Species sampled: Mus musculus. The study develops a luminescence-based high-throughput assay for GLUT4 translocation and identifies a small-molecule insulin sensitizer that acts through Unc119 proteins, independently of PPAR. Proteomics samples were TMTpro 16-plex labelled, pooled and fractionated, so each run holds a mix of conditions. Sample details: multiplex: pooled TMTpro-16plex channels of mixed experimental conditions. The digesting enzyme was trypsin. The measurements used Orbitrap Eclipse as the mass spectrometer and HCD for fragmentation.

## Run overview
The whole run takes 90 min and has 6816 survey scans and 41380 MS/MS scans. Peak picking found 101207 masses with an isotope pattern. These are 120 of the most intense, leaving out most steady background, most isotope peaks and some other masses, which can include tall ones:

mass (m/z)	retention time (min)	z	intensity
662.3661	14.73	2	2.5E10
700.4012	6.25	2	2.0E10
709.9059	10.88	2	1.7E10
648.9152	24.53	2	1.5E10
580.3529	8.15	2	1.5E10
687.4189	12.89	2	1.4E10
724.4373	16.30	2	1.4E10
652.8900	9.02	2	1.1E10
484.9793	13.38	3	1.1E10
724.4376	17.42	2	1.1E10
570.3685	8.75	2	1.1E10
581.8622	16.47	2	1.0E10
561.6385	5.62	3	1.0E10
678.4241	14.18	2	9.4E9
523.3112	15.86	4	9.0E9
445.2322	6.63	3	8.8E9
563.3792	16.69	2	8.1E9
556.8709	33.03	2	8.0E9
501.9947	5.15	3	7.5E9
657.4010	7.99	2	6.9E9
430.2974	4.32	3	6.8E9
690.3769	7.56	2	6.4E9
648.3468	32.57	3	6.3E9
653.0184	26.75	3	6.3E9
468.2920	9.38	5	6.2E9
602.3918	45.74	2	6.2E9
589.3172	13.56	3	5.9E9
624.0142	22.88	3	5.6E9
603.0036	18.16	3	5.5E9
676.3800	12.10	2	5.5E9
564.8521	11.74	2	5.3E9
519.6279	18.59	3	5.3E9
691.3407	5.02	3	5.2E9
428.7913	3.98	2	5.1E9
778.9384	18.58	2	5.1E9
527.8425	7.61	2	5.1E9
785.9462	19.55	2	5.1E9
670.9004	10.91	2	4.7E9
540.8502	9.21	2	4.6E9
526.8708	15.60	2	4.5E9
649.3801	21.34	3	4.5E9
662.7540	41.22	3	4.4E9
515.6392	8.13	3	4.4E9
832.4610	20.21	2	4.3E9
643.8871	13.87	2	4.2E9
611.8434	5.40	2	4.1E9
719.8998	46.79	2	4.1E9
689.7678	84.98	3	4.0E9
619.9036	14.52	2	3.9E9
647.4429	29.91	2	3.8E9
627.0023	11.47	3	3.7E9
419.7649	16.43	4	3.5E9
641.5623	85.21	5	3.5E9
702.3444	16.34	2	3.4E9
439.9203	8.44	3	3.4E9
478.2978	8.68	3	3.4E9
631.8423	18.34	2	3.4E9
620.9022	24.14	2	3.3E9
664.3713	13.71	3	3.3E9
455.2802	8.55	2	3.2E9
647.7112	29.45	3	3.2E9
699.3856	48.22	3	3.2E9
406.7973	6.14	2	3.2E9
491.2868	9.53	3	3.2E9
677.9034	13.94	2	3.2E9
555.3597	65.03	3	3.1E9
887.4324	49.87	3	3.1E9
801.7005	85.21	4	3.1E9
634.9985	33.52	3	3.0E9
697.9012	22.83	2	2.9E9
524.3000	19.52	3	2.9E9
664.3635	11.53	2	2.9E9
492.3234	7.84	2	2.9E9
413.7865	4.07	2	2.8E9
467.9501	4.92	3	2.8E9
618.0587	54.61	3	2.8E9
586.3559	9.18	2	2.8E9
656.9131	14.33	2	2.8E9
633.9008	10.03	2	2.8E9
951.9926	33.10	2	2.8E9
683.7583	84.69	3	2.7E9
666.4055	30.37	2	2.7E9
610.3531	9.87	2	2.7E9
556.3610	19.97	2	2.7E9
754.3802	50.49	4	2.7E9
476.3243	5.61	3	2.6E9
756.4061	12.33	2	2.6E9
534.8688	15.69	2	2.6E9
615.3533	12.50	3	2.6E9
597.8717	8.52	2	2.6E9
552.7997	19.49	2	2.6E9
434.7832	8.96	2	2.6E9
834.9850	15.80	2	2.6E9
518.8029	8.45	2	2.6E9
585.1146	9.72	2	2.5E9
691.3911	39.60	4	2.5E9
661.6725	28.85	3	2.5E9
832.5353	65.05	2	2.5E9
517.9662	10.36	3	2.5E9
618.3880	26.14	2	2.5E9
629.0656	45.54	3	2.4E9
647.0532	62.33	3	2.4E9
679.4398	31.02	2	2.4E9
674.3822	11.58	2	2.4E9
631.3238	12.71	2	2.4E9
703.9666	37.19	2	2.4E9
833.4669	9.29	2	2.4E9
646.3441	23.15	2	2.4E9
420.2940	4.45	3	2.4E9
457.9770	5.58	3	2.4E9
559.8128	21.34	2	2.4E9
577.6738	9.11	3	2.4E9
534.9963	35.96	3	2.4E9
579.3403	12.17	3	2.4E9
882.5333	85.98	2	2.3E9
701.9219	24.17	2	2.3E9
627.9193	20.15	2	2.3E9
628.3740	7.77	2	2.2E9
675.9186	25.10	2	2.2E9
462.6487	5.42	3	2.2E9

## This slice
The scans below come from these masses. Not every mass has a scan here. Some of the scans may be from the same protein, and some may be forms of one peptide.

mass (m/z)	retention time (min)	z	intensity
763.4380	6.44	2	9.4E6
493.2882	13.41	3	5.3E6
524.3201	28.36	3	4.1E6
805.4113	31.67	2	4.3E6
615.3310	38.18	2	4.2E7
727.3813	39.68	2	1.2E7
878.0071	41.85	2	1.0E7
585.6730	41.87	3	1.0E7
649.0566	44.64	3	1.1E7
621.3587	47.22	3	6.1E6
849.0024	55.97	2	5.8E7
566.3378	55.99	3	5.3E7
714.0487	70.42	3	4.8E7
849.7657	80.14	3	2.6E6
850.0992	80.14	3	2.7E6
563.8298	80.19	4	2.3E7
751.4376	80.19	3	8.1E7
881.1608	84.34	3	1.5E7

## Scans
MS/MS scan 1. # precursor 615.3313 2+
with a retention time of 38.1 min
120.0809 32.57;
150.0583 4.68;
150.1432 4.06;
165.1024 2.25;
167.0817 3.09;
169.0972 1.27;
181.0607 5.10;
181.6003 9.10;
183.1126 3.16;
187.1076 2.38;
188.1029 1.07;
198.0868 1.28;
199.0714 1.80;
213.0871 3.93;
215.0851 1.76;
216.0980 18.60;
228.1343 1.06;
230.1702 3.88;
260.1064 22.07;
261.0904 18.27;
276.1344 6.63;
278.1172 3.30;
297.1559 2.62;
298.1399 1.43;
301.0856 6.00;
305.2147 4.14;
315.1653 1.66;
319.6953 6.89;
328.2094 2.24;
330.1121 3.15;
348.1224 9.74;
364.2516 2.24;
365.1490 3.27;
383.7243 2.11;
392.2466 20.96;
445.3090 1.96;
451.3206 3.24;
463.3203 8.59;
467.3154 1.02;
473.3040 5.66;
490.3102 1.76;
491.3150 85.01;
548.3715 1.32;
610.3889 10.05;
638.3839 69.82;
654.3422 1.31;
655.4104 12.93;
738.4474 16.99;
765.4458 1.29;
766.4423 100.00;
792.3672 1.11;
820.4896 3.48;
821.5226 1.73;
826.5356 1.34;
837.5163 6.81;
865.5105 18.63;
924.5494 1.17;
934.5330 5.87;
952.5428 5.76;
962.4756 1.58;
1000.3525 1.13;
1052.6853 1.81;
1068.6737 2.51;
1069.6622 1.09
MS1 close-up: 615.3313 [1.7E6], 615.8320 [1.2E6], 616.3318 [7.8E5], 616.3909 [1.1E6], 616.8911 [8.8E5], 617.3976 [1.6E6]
What each peak is:
* 150.0583 = y1
* 278.1172 = y2
* 365.1490 = y3
* 392.2466 = b1
* 491.3150 = b2
* 638.3839 = b3
* 766.4423 = b4
* 865.5105 = b5
* 952.5428 = b6
* 260.1064 = y2-H2O
* 261.0904 = y2-NH3
* 348.1224 = y3-NH3
* 473.3040 = b2-H2O
* 934.5330 = b6-H2O
* 364.2516 = a1
* 463.3203 = a2
* 610.3889 = a3
* 738.4474 = a4
* 837.5163 = a5
* 924.5494 = a6
* 169.0972 = int(VS-H2O)
* 187.1076 = int(VS)
* 188.1029 = int(SQ-CO)
* 198.0868 = int(SQ-H2O)
* 216.0980 = int(SQ)
* 228.1343 = int(QV)
* 276.1344 = int(FQ)
* 297.1559 = int(QVS-H2O)
* 315.1653 = int(QVS)
* 120.0809 = Imm-F
* 305.2147 = intact tag
Ranking:
#1 (+304.21)-SVFQVSQM (99%)
From: Carbonyl reductase [NADPH] 2 (Cbr2, P08074)

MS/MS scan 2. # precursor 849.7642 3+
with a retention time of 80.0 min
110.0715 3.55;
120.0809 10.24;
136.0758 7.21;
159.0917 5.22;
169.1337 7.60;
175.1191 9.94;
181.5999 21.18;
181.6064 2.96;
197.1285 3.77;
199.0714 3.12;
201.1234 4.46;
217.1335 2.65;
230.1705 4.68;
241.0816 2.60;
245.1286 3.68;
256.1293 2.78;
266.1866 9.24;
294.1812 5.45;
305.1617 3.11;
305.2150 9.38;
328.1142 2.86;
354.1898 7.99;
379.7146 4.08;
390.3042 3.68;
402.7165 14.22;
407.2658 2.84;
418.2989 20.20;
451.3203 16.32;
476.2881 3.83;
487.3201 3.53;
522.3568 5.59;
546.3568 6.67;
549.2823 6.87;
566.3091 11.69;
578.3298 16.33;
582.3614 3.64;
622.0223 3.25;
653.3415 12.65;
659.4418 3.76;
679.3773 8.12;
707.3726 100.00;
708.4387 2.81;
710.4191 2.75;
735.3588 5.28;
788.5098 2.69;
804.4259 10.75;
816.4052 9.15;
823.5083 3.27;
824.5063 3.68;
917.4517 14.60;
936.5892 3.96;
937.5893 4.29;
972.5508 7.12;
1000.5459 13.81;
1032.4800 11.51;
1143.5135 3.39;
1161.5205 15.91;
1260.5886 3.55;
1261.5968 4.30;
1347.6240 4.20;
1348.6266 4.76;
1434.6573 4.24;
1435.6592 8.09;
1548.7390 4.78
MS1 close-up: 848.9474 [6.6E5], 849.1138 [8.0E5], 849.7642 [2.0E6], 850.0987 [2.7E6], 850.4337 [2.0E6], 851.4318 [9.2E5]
What each peak is:
* 175.1191 = y1
* 566.3091 = y4
* 653.3415 = y5
* 816.4052 = y6
* 917.4517 = y7
* 1032.4800 = y8
* 1161.5205 = y9
* 1260.5886 = y10
* 1347.6240 = y11
* 1434.6573 = y12
* 418.2989 = b1
* 578.3298 = b2
* 707.3726 = b3
* 804.4259 = b4
* 1000.5459 = b6
* 305.1617 = y2-NH3
* 549.2823 = y4-NH3
* 1143.5135 = y9-H2O
* 390.3042 = a1
* 679.3773 = a3
* 972.5508 = a6
* 169.1337 = int(PV-CO)
* 197.1285 = int(PV)
* 201.1234 = int(LS)
* 217.1335 = int(PF-CO)
* 245.1286 = int(PF)
* 294.1812 = int(PPV)
* 407.2658 = int(PPVL)
* 120.0809 = Imm-F
* 136.0758 = Imm-Y
* 305.2150 = intact tag
* 1261.5968 = y10 iso1
* 1348.6266 = y11 iso1
Ranking:
#1 (+304.21)-LC(+57.02)EPPVLSSVEDTYSPFFR (99%)
From: Zinc finger CCCH domain-containing protein 14 (Zc3h14, Q8BJ05)

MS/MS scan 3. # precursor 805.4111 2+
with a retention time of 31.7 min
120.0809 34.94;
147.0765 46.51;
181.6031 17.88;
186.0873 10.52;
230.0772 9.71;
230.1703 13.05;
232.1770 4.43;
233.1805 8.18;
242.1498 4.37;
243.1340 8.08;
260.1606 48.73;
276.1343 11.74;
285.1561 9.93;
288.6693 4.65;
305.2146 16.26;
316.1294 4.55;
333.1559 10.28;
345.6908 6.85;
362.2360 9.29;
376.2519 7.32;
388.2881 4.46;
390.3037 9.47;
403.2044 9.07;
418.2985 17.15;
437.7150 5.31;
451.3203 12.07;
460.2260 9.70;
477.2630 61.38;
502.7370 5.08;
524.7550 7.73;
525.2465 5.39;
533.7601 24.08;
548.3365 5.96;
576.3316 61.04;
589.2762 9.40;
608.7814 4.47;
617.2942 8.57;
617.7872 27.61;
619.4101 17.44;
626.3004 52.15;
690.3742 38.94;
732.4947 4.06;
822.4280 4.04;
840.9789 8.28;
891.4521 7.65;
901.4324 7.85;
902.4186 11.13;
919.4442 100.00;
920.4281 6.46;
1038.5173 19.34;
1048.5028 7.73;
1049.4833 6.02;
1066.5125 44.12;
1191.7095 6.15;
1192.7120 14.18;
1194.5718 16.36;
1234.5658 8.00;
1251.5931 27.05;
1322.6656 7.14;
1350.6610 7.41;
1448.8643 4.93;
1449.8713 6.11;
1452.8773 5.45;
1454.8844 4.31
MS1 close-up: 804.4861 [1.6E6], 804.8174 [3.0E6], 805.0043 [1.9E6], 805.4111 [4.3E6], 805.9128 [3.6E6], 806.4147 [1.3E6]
What each peak is:
* 147.0765 = y1
* 260.1606 = y2
* 362.2360 = b1
* 477.2630 = b2
* 576.3316 = b3
* 690.3742 = b4
* 919.4442 = b6
* 1066.5125 = b7
* 1194.5718 = b8
* 1251.5931 = b9
* 1350.6610 = b10
* 242.1498 = y2-H2O
* 243.1340 = y2-NH3
* 901.4324 = b6-H2O
* 902.4186 = b6-NH3
* 1048.5028 = b7-H2O
* 1049.4833 = b7-NH3
* 1234.5658 = b9-NH3
* 548.3365 = a3
* 891.4521 = a6
* 1038.5173 = a7
* 1322.6656 = a10
* 186.0873 = int(QG)
* 230.0772 = int(ND)
* 276.1343 = int(FQ)
* 285.1561 = int(QGV)
* 333.1559 = int(FQG)
* 120.0809 = Imm-F
* 305.2146 = intact tag
Ranking:
#1 (+304.21)-GDVNDNFQGVLQ (99%)
From: Thrombospondin-1 (Thbs1, P35441)

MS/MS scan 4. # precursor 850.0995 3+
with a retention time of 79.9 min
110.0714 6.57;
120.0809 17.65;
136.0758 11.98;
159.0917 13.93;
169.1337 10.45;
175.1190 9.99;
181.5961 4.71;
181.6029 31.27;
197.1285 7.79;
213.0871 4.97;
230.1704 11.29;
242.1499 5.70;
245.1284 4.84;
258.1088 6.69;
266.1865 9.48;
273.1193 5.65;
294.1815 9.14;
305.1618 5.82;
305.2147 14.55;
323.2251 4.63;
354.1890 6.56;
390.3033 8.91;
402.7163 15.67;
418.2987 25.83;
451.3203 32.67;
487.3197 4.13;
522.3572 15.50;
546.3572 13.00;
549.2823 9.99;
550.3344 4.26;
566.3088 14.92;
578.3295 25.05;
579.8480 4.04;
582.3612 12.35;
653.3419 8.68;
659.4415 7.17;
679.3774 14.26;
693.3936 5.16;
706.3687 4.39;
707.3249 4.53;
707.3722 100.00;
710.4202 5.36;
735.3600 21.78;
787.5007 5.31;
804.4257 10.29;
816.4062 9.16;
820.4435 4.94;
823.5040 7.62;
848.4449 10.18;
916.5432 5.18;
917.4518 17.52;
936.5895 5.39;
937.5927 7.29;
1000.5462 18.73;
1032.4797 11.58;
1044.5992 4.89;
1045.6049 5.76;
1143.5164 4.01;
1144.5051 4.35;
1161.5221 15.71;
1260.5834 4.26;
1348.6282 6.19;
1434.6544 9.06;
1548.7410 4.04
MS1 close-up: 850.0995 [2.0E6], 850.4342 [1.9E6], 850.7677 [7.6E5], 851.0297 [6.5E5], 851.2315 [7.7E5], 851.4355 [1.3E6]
What each peak is:
* 175.1190 = y1
* 566.3088 = y4
* 653.3419 = y5
* 816.4062 = y6
* 917.4518 = y7
* 1032.4797 = y8
* 1161.5221 = y9
* 1260.5834 = y10
* 1434.6544 = y12
* 418.2987 = b1
* 578.3295 = b2
* 707.3722 = b3
* 804.4257 = b4
* 1000.5462 = b6
* 305.1618 = y2-NH3
* 549.2823 = y4-NH3
* 1143.5164 = y9-H2O
* 1144.5051 = y9-NH3
* 390.3033 = a1
* 550.3344 = a2
* 679.3774 = a3
* 169.1337 = int(PV-CO)
* 197.1285 = int(PV)
* 245.1284 = int(PF)
* 294.1815 = int(PPV)
* 120.0809 = Imm-F
* 136.0758 = Imm-Y
* 305.2147 = intact tag
Ranking:
#1 (+304.21)-LC(+57.02)EPPVLSSVEDTYSPFFR with an M+1 precursor (99%)
From: Zinc finger CCCH domain-containing protein 14 (Zc3h14, Q8BJ05)

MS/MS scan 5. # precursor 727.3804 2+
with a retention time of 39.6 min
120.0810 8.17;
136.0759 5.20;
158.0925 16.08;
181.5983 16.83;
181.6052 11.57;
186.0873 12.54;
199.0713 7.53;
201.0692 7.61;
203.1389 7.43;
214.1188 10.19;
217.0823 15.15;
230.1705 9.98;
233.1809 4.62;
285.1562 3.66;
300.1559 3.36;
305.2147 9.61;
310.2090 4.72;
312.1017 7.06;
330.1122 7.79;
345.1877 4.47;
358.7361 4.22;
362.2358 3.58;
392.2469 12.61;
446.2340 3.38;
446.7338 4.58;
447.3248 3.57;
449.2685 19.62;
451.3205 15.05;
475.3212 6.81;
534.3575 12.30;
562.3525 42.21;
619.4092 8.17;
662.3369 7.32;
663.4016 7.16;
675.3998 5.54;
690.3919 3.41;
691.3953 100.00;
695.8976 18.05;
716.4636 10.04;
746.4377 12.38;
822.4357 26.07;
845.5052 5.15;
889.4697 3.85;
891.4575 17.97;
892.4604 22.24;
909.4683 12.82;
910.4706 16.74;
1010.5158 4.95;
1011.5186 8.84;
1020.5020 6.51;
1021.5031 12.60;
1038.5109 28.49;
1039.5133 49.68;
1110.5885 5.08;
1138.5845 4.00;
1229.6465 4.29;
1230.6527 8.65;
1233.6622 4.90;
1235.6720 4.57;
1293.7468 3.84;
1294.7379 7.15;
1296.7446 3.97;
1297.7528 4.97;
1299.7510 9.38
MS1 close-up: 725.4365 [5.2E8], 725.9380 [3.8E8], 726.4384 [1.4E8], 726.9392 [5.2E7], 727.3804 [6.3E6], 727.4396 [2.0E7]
What each peak is:
* 203.1389 = y2
* 392.2469 = b1
* 449.2685 = b2
* 562.3525 = b3
* 691.3953 = b4
* 822.4357 = b5
* 909.4683 = b6
* 1038.5109 = b7
* 300.1559 = y3-NH3
* 891.4575 = b6-H2O
* 1020.5020 = b7-H2O
* 534.3575 = a3
* 663.4016 = a4
* 1010.5158 = a7
* 285.1562 = int(VNA)
* 305.2147 = intact tag
Ranking:
#1 (+304.21)-SGIEMSEVNAL (99%)
From: Peroxisome biogenesis factor 2 (Pex2, Q91YZ5)

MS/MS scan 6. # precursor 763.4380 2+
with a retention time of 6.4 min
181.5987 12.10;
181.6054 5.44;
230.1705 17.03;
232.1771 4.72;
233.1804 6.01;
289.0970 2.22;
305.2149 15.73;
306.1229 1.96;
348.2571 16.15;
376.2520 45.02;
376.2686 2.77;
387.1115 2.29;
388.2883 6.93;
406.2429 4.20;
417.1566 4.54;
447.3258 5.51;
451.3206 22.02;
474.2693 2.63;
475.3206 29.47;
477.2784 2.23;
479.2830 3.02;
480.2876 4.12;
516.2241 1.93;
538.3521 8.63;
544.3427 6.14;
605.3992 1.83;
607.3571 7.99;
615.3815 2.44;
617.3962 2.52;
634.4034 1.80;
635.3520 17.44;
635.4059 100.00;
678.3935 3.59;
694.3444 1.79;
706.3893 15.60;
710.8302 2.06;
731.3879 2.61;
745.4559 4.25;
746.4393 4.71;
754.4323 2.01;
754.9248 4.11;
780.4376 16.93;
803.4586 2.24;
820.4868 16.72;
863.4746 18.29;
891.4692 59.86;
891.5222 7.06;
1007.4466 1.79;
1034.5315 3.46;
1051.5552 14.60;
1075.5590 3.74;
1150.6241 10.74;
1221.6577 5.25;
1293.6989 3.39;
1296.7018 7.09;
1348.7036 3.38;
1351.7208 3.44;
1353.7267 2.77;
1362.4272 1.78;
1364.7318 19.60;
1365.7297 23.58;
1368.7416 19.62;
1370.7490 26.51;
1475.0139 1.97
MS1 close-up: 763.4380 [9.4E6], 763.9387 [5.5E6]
What each peak is:
* 451.3206 = y1
* 538.3521 = y2
* 635.4059 = y3
* 820.4868 = y5
* 891.5222 = y6
* 1051.5552 = y7
* 1150.6241 = y8
* 376.2520 = b1
* 475.3206 = b2
* 635.3520 = b3
* 706.3893 = b4
* 891.4692 = b6
* 1075.5590 = b8
* 617.3962 = y3-H2O
* 745.4559 = y4-H2O
* 746.4393 = y4-NH3
* 803.4586 = y5-NH3
* 1034.5315 = y7-NH3
* 348.2571 = a1
* 447.3258 = a2
* 607.3571 = a3
* 678.3935 = a4
* 863.4746 = a6
* 754.4323 = parent-H2O++
* 754.9248 = parent-NH3++
* 289.0970 = int(C(+57.02)AG)
* 417.1566 = int(C(+57.02)AGQ)
* 305.2149 = intact tag
Ranking:
#1 (+304.21)-AVC(+57.02)AGQPSK(+304.21) (99%)
From: HBS1-like protein (Hbs1l, Q69ZS7)

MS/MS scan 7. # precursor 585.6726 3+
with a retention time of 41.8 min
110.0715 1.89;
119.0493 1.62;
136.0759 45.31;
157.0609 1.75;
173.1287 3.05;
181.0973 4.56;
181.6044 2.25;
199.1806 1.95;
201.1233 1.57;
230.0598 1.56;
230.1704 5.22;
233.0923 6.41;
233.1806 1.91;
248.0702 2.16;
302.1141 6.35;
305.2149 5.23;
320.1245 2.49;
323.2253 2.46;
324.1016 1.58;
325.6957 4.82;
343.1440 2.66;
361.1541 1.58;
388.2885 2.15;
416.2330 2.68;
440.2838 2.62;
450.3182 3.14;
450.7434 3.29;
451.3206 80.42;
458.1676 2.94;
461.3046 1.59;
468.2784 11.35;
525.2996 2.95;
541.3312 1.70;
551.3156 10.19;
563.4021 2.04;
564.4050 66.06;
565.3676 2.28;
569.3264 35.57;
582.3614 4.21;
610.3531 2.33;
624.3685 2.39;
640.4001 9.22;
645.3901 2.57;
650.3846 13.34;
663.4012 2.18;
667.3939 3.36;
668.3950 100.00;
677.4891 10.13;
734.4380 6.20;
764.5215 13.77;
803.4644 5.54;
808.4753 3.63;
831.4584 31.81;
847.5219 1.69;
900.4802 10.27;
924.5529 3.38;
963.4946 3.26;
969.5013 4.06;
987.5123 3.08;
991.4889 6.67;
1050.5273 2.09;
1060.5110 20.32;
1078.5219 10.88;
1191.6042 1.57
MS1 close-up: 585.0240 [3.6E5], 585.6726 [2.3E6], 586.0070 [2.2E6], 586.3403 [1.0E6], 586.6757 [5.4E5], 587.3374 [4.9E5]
What each peak is:
* 451.3206 = y1
* 564.4050 = y2
* 677.4891 = y3
* 764.5215 = y4
* 924.5529 = y5
* 468.2784 = b1
* 569.3264 = b2
* 668.3950 = b3
* 831.4584 = b4
* 991.4889 = b5
* 1078.5219 = b6
* 1191.6042 = b7
* 551.3156 = b2-H2O
* 650.3846 = b3-H2O
* 1060.5110 = b6-H2O
* 440.2838 = a1
* 541.3312 = a2
* 640.4001 = a3
* 803.4644 = a4
* 963.4946 = a5
* 1050.5273 = a6
* 173.1287 = int(TV-CO)
* 201.1233 = int(TV)
* 230.0598 = int(C(+57.02)S-H2O)
* 248.0702 = int(C(+57.02)S)
* 324.1016 = int(YC(+57.02))
* 343.1440 = int(C(+57.02)SL-H2O)
* 361.1541 = int(C(+57.02)SL)
* 136.0759 = Imm-Y
* 305.2149 = intact tag
Ranking:
#1 (+304.21)-YTVYC(+57.02)SLIK(+304.21) (99%)
From: Eukaryotic translation initiation factor 3 subunit M (Eif3m, Q99JX4)

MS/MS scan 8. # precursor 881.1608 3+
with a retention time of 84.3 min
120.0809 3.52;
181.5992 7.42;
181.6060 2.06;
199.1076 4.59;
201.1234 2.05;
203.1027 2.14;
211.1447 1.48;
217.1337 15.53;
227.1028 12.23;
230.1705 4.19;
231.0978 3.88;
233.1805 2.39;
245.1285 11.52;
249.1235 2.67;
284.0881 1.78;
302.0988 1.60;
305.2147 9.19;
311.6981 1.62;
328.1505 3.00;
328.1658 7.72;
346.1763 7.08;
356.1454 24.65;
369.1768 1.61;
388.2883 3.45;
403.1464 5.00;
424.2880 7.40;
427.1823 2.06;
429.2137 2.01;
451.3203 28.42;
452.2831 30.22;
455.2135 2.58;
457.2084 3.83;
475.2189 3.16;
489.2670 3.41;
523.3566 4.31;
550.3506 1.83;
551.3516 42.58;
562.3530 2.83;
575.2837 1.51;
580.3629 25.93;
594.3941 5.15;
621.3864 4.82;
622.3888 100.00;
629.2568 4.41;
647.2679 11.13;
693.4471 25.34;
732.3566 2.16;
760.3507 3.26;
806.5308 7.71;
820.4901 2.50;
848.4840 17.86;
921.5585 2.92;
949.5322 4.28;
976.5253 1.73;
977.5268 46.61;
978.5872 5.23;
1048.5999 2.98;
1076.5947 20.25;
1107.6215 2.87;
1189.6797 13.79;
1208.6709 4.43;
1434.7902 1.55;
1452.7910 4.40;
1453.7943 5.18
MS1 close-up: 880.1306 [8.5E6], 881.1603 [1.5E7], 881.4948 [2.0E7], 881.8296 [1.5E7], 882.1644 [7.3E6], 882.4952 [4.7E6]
What each peak is:
* 451.3203 = y1
* 580.3629 = y2
* 693.4471 = y3
* 806.5308 = y4
* 921.5585 = y5
* 978.5872 = y6
* 1107.6215 = y7
* 1208.6709 = y8
* 1452.7910 = y10
* 452.2831 = b1
* 551.3516 = b2
* 622.3888 = b3
* 848.4840 = b5
* 977.5268 = b6
* 1076.5947 = b7
* 1189.6797 = b8
* 562.3530 = y2-H2O
* 1434.7902 = y10-H2O
* 424.2880 = a1
* 523.3566 = a2
* 594.3941 = a3
* 820.4901 = a5
* 949.5322 = a6
* 1048.5999 = a7
* 199.1076 = int(PE-CO)
* 203.1027 = int(TE-CO)
* 211.1447 = int(LP)
* 217.1337 = int(PF-CO)
* 227.1028 = int(PE)
* 231.0978 = int(TE)
* 245.1285 = int(PF)
* 249.1235 = int(FT)
* 284.0881 = int(EGD-H2O)
* 302.0988 = int(EGD)
* 328.1658 = int(PFT-H2O)
* 346.1763 = int(PFT)
* 356.1454 = int(PEE)
* 403.1464 = int(TEGD)
* 427.1823 = int(APEE)
* 455.2135 = int(PEEV)
* 475.2189 = int(PFTE)
* 647.2679 = int(PFTEGD)
* 120.0809 = Imm-F
* 305.2147 = intact tag
* 1453.7943 = y10 iso1
Ranking:
#1 (+304.21)-FVAPEEVLPFTEGDILEK(+304.21) (99%)
From: Translation initiation factor eIF2B subunit beta (Eif2b2, Q99LD9)

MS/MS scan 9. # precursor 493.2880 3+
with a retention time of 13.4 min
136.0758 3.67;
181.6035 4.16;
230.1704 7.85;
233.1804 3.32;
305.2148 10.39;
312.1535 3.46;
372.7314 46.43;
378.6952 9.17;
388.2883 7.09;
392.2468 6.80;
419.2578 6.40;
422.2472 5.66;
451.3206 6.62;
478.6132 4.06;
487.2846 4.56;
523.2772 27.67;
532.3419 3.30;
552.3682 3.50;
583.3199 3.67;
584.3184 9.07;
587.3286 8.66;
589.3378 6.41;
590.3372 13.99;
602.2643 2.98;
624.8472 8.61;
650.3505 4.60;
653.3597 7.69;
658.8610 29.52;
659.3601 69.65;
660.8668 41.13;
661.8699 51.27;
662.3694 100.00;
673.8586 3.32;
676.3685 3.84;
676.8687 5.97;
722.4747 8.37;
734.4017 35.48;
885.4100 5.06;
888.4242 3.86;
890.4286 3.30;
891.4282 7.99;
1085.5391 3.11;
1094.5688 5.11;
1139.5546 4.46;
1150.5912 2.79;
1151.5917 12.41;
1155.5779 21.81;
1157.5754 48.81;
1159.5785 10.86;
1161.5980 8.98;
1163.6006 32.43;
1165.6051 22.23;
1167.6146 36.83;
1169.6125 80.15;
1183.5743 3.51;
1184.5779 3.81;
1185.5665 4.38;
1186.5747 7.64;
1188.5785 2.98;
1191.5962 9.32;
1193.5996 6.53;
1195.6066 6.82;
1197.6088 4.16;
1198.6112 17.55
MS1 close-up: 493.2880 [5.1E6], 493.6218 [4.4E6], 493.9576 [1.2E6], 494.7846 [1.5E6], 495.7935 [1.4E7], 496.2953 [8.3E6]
What each peak is:
* 451.3206 = y1
* 552.3682 = y2
* 722.4747 = y4
* 419.2578 = b1
* 532.3419 = b2
* 487.2846 = parent-H2O+++
* 305.2148 = intact tag
Ranking:
#1 (+304.21)-NLSDVATK(+304.21) and a sodium ion in place of a proton (+21.982 Da), position not fixed by the fragments (35%)
From: Junction plakoglobin (Jup, Q02257), if the peptide is right

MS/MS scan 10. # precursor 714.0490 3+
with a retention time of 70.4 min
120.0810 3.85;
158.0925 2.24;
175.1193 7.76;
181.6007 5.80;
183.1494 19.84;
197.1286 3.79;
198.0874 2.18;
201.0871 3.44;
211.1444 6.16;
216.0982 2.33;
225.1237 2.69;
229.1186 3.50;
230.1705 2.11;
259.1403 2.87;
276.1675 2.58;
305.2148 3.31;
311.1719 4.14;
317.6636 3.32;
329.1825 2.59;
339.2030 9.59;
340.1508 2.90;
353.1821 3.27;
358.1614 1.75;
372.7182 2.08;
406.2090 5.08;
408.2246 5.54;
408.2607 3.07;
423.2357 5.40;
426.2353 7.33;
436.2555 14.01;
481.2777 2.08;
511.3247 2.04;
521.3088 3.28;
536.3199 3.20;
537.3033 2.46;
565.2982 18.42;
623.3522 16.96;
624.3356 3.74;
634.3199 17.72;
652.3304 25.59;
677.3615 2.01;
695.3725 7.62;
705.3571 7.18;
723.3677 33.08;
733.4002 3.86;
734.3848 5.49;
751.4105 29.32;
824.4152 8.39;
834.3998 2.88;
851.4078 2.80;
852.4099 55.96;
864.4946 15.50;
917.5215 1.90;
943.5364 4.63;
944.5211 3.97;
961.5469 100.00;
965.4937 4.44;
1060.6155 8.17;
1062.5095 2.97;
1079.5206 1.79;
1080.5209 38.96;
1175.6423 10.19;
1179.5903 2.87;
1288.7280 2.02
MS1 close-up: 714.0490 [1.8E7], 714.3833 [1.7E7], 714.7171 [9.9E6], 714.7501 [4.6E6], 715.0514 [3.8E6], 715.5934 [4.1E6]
What each peak is:
* 175.1193 = y1
* 276.1675 = y2
* 423.2357 = y3
* 536.3199 = y4
* 623.3522 = y5
* 751.4105 = y6
* 864.4946 = y7
* 961.5469 = y8
* 481.2777 = y8++
* 1060.6155 = y9
* 1175.6423 = y10
* 1288.7280 = y11
* 436.2555 = b1
* 565.2982 = b2
* 652.3304 = b3
* 723.3677 = b4
* 852.4099 = b5
* 965.4937 = b6
* 1080.5209 = b7
* 1179.5903 = b8
* 158.0925 = y1-NH3
* 259.1403 = y2-NH3
* 406.2090 = y3-NH3
* 733.4002 = y6-H2O
* 734.3848 = y6-NH3
* 943.5364 = y8-H2O
* 944.5211 = y8-NH3
* 634.3199 = b3-H2O
* 705.3571 = b4-H2O
* 834.3998 = b5-H2O
* 1062.5095 = b7-H2O
* 408.2607 = a1
* 537.3033 = a2
* 624.3356 = a3
* 695.3725 = a4
* 824.4152 = a5
* 183.1494 = int(PI-CO)
* 197.1286 = int(VP)
* 198.0874 = int(QS-H2O)
* 201.0871 = int(AE)
* 211.1444 = int(PI)
* 216.0982 = int(QS)
* 229.1186 = int(LD)
* 311.1719 = int(IQS-H2O)
* 329.1825 = int(IQS)
* 339.2030 = int(PIQ)
* 340.1508 = int(ELD-H2O)
* 358.1614 = int(ELD)
* 426.2353 = int(PIQS)
* 120.0810 = Imm-F
* 305.2148 = intact tag
Ranking:
#1 (+304.21)-MESAELDVPIQSIFTR (99%)
From: Thrombospondin-1 (Thbs1, P35441)

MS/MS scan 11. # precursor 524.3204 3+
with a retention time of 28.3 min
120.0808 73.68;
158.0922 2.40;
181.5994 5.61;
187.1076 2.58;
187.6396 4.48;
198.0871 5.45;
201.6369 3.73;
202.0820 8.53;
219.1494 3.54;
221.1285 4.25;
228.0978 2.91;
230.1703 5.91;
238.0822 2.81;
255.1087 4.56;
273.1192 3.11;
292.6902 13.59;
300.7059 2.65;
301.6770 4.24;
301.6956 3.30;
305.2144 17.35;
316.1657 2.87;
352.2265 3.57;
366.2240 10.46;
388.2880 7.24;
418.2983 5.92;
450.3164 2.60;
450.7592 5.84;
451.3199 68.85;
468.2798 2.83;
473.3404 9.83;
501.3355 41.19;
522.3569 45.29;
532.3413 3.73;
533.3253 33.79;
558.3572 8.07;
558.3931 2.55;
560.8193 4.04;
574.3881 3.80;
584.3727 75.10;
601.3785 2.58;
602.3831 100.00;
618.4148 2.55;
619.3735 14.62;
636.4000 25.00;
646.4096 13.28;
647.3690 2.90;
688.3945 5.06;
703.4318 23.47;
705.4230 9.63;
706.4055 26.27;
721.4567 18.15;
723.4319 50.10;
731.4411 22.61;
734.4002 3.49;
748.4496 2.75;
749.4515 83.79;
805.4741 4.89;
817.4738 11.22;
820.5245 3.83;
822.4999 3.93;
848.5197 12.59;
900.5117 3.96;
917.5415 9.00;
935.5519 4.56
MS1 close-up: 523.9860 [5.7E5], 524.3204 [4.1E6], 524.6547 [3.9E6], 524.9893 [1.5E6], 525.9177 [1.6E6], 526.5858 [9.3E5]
What each peak is:
* 451.3199 = y1
* 522.3569 = y2
* 636.4000 = y3
* 723.4319 = y4
* 822.4999 = y5
* 501.3355 = b2
* 602.3831 = b3
* 749.4515 = b4
* 848.5197 = b5
* 935.5519 = b6
* 619.3735 = y3-NH3
* 705.4230 = y4-H2O
* 706.4055 = y4-NH3
* 805.4741 = y5-NH3
* 584.3727 = b3-H2O
* 731.4411 = b4-H2O
* 917.5415 = b6-H2O
* 473.3404 = a2
* 574.3881 = a3
* 721.4567 = a4
* 820.5245 = a5
* 187.1076 = int(VS)
* 202.0820 = int(SN)
* 255.1087 = int(SNA-H2O)
* 273.1192 = int(SNA)
* 120.0808 = Imm-F
* 305.2144 = intact tag
Ranking:
#1 (+304.21)-PVTFVSNAK(+304.21) (99%)
From: Beta-glucuronidase (Gusb, P12265)

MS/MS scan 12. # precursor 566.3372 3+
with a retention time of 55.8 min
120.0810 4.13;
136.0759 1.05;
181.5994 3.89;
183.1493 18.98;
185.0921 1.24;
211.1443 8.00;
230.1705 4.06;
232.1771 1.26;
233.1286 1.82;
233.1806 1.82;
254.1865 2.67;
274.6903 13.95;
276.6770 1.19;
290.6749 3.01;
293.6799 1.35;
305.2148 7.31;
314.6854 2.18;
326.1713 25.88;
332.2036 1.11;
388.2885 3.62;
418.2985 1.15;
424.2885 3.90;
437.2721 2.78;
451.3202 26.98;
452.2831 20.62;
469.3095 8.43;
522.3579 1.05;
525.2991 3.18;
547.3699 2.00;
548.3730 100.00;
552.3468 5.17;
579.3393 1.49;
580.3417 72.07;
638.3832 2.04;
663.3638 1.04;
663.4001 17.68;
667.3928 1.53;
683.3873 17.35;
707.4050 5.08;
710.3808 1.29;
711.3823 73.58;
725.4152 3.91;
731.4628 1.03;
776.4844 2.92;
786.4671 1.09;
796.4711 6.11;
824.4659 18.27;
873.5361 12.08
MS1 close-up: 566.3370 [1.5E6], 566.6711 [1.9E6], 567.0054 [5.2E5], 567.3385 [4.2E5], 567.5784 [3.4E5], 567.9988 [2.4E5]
What each peak is:
* 451.3202 = y1
* 548.3730 = y2
* 274.6903 = y2++
* 663.4001 = y3
* 332.2036 = y3++
* 776.4844 = y4
* 873.5361 = y5
* 437.2721 = y5++
* 452.2831 = b1
* 580.3417 = b2
* 711.3823 = b3
* 824.4659 = b4
* 424.2885 = a1
* 552.3468 = a2
* 683.3873 = a3
* 796.4711 = a4
* 183.1493 = int(IP-CO)
* 211.1443 = int(IP)
* 326.1713 = int(PLD)
* 120.0810 = Imm-F
* 305.2148 = intact tag
Ranking:
#1 (+304.21)-FQMIPLDPK(+304.21) (99%)
From: Thrombospondin-1 (Thbs1, P35441)

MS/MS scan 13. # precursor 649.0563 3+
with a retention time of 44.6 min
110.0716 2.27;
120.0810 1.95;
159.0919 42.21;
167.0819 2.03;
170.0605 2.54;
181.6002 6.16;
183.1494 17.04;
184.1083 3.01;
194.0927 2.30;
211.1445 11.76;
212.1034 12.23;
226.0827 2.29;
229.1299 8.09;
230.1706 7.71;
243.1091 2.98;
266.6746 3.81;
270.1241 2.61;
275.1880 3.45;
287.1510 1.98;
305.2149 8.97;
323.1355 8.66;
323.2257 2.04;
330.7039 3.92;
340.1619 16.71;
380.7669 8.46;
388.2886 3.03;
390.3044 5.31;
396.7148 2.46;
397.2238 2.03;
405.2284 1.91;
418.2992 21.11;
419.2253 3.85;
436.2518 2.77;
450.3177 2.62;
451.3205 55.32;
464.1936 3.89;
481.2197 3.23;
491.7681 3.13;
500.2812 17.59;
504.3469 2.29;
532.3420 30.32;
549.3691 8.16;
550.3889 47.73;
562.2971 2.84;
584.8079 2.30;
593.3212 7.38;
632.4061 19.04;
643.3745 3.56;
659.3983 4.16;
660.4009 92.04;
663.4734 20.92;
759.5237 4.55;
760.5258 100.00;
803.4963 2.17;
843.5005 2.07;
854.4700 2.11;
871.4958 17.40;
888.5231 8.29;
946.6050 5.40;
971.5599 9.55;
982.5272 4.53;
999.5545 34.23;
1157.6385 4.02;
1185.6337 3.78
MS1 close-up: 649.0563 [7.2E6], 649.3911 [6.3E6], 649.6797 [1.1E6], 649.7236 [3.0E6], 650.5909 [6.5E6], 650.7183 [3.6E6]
What each peak is:
* 451.3205 = y1
* 550.3889 = y2
* 663.4734 = y3
* 760.5258 = y4
* 380.7669 = y4++
* 946.6050 = y5
* 418.2992 = b1
* 532.3420 = b2
* 660.4009 = b3
* 871.4958 = b5
* 999.5545 = b6
* 1185.6337 = b7
* 854.4700 = b5-NH3
* 982.5272 = b6-NH3
* 390.3044 = a1
* 504.3469 = a2
* 632.4061 = a3
* 843.5005 = a5
* 971.5599 = a6
* 1157.6385 = a7
* 183.1494 = int(PL-CO)
* 184.1083 = int(PN-CO)
* 211.1445 = int(PL)
* 212.1034 = int(PN)
* 243.1091 = int(NQ)
* 340.1619 = int(NQP)
* 397.2238 = int(WPL)
* 159.0919 = Imm-W
* 305.2149 = intact tag
Ranking:
#1 (+304.21)-LNQPNQWPLVK(+304.21) (99%)
From: Junction plakoglobin (Jup, Q02257)

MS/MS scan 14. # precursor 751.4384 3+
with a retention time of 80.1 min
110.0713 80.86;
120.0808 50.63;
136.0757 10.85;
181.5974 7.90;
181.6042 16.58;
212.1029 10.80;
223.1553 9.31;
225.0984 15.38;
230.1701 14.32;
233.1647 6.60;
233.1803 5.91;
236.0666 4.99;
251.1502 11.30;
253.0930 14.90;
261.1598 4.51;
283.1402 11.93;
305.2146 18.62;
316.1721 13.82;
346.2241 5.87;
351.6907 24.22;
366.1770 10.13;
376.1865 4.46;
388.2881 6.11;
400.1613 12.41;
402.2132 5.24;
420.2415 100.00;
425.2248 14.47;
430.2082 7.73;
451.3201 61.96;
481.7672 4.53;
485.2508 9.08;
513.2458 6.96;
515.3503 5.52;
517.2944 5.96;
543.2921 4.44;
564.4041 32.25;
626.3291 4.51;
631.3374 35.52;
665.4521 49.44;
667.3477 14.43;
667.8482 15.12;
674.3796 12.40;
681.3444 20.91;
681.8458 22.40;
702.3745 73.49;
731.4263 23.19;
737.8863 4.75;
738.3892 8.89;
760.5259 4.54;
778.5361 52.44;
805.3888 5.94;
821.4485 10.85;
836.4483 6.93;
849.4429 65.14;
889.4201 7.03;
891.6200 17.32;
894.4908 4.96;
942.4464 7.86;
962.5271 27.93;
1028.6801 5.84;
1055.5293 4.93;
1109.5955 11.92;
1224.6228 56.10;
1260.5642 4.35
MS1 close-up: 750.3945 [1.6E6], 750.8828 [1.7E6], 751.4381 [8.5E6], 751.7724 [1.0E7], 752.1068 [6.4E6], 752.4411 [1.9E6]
What each peak is:
* 451.3201 = y1
* 564.4041 = y2
* 665.4521 = y3
* 778.5361 = y4
* 891.6200 = y5
* 1028.6801 = y6
* 420.2415 = b1
* 517.2944 = b2
* 631.3374 = b3
* 702.3745 = b4
* 849.4429 = b5
* 962.5271 = b6
* 1109.5955 = b7
* 1224.6228 = b8
* 681.3444 = b9++
* 737.8863 = b10++
* 760.5259 = y4-H2O
* 674.3796 = a4
* 821.4485 = a5
* 212.1029 = int(PN)
* 223.1553 = int(HL-CO)
* 225.0984 = int(DH-CO)
* 233.1647 = int(FL-CO)
* 251.1502 = int(HL)
* 253.0930 = int(DH)
* 261.1598 = int(FL)
* 283.1402 = int(PNA)
* 366.1770 = int(DHL)
* 376.1865 = int(LFD)
* 400.1613 = int(FDH)
* 430.2082 = int(PNAF)
* 513.2458 = int(LFDH)
* 543.2921 = int(PNAFL)
* 110.0713 = Imm-H
* 120.0808 = Imm-F
* 305.2146 = intact tag
* 681.8458 = b9++ iso1
Ranking:
#1 (+304.21)-DPNAFLFDHLLTLK(+304.21) (99%)
From: Eukaryotic translation initiation factor 3 subunit M (Eif3m, Q99JX4)

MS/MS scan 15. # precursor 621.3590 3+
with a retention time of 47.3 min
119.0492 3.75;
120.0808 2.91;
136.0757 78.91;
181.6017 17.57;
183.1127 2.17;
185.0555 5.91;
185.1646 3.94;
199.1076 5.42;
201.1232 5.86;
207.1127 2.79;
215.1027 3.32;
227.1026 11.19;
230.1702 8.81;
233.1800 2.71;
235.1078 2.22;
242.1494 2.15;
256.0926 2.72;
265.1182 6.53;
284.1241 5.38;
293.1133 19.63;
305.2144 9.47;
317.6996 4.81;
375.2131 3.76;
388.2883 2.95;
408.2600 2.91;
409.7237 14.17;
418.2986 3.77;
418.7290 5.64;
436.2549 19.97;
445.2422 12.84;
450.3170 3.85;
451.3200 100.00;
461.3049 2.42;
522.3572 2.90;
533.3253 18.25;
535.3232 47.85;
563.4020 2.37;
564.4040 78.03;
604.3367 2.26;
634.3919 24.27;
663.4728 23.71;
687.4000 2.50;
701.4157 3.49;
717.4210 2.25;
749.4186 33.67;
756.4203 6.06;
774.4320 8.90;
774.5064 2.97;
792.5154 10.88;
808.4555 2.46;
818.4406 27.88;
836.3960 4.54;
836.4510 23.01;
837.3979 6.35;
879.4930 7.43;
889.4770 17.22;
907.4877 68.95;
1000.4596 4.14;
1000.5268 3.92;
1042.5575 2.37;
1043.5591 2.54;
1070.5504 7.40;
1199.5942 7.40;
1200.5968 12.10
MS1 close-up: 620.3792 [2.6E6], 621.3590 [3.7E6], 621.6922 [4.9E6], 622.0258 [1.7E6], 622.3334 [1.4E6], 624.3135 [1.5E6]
What each peak is:
* 451.3200 = y1
* 564.4040 = y2
* 663.4728 = y3
* 792.5154 = y4
* 436.2549 = b1
* 535.3232 = b2
* 634.3919 = b3
* 749.4186 = b4
* 836.4510 = b5
* 907.4877 = b6
* 1070.5504 = b7
* 1199.5942 = b8
* 774.5064 = y4-H2O
* 818.4406 = b5-H2O
* 889.4770 = b6-H2O
* 408.2600 = a1
* 808.4555 = a5
* 879.4930 = a6
* 1042.5575 = a7
* 207.1127 = int(AY-CO)
* 215.1027 = int(VD)
* 235.1078 = int(AY)
* 265.1182 = int(YE-CO)
* 293.1133 = int(YE)
* 136.0757 = Imm-Y
* 305.2144 = intact tag
* 1043.5591 = a7 iso1
Ranking:
#1 (+304.21)-MVVDSAYEVIK(+304.21) (99%)
From: L-lactate dehydrogenase B chain (Ldhb, P16125)

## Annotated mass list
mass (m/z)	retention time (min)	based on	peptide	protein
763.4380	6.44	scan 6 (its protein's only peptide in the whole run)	(+304.21)-AVC(+57.02)AGQPSK(+304.21)	Hbs1l (rests on one peptide)
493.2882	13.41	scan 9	(+304.21)-NLSDVATK(+304.21) and a sodium ion in place of a proton (+21.982 Da), position not fixed by the fragments (only a guess)	Jup, if the peptide is right
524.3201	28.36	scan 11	(+304.21)-PVTFVSNAK(+304.21)	Gusb
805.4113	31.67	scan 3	(+304.21)-GDVNDNFQGVLQ	Thbs1
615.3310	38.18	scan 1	(+304.21)-SVFQVSQM	Cbr2
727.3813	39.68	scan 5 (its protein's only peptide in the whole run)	(+304.21)-SGIEMSEVNAL	Pex2 (rests on one peptide)
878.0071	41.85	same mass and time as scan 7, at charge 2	(+304.21)-YTVYC(+57.02)SLIK(+304.21)	Eif3m
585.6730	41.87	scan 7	(+304.21)-YTVYC(+57.02)SLIK(+304.21)	Eif3m
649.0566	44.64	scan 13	(+304.21)-LNQPNQWPLVK(+304.21)	Jup
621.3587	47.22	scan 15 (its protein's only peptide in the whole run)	(+304.21)-MVVDSAYEVIK(+304.21)	Ldhb (rests on one peptide)
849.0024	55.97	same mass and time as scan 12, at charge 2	(+304.21)-FQMIPLDPK(+304.21)	Thbs1
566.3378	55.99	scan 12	(+304.21)-FQMIPLDPK(+304.21)	Thbs1
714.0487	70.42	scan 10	(+304.21)-MESAELDVPIQSIFTR	Thbs1
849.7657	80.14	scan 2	(+304.21)-LC(+57.02)EPPVLSSVEDTYSPFFR	Zc3h14
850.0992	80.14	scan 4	(+304.21)-LC(+57.02)EPPVLSSVEDTYSPFFR with an M+1 precursor	Zc3h14
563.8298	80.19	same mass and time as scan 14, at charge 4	(+304.21)-DPNAFLFDHLLTLK(+304.21)	Eif3m
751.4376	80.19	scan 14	(+304.21)-DPNAFLFDHLLTLK(+304.21)	Eif3m
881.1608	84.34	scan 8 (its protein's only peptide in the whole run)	(+304.21)-FVAPEEVLPFTEGDILEK(+304.21)	Eif2b2 (rests on one peptide)

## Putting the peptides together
- Scans 3, 10 and 12: 3 peptides of Thrombospondin-1 (Thbs1, P35441). These scans cover residues 174-189, 202-213 and 960-968 of its 1170 residues.
- Scans 7 and 14: 2 peptides of Eukaryotic translation initiation factor 3 subunit M (Eif3m, Q99JX4). These scans cover residues 121-129 and 214-227 of its 374 residues.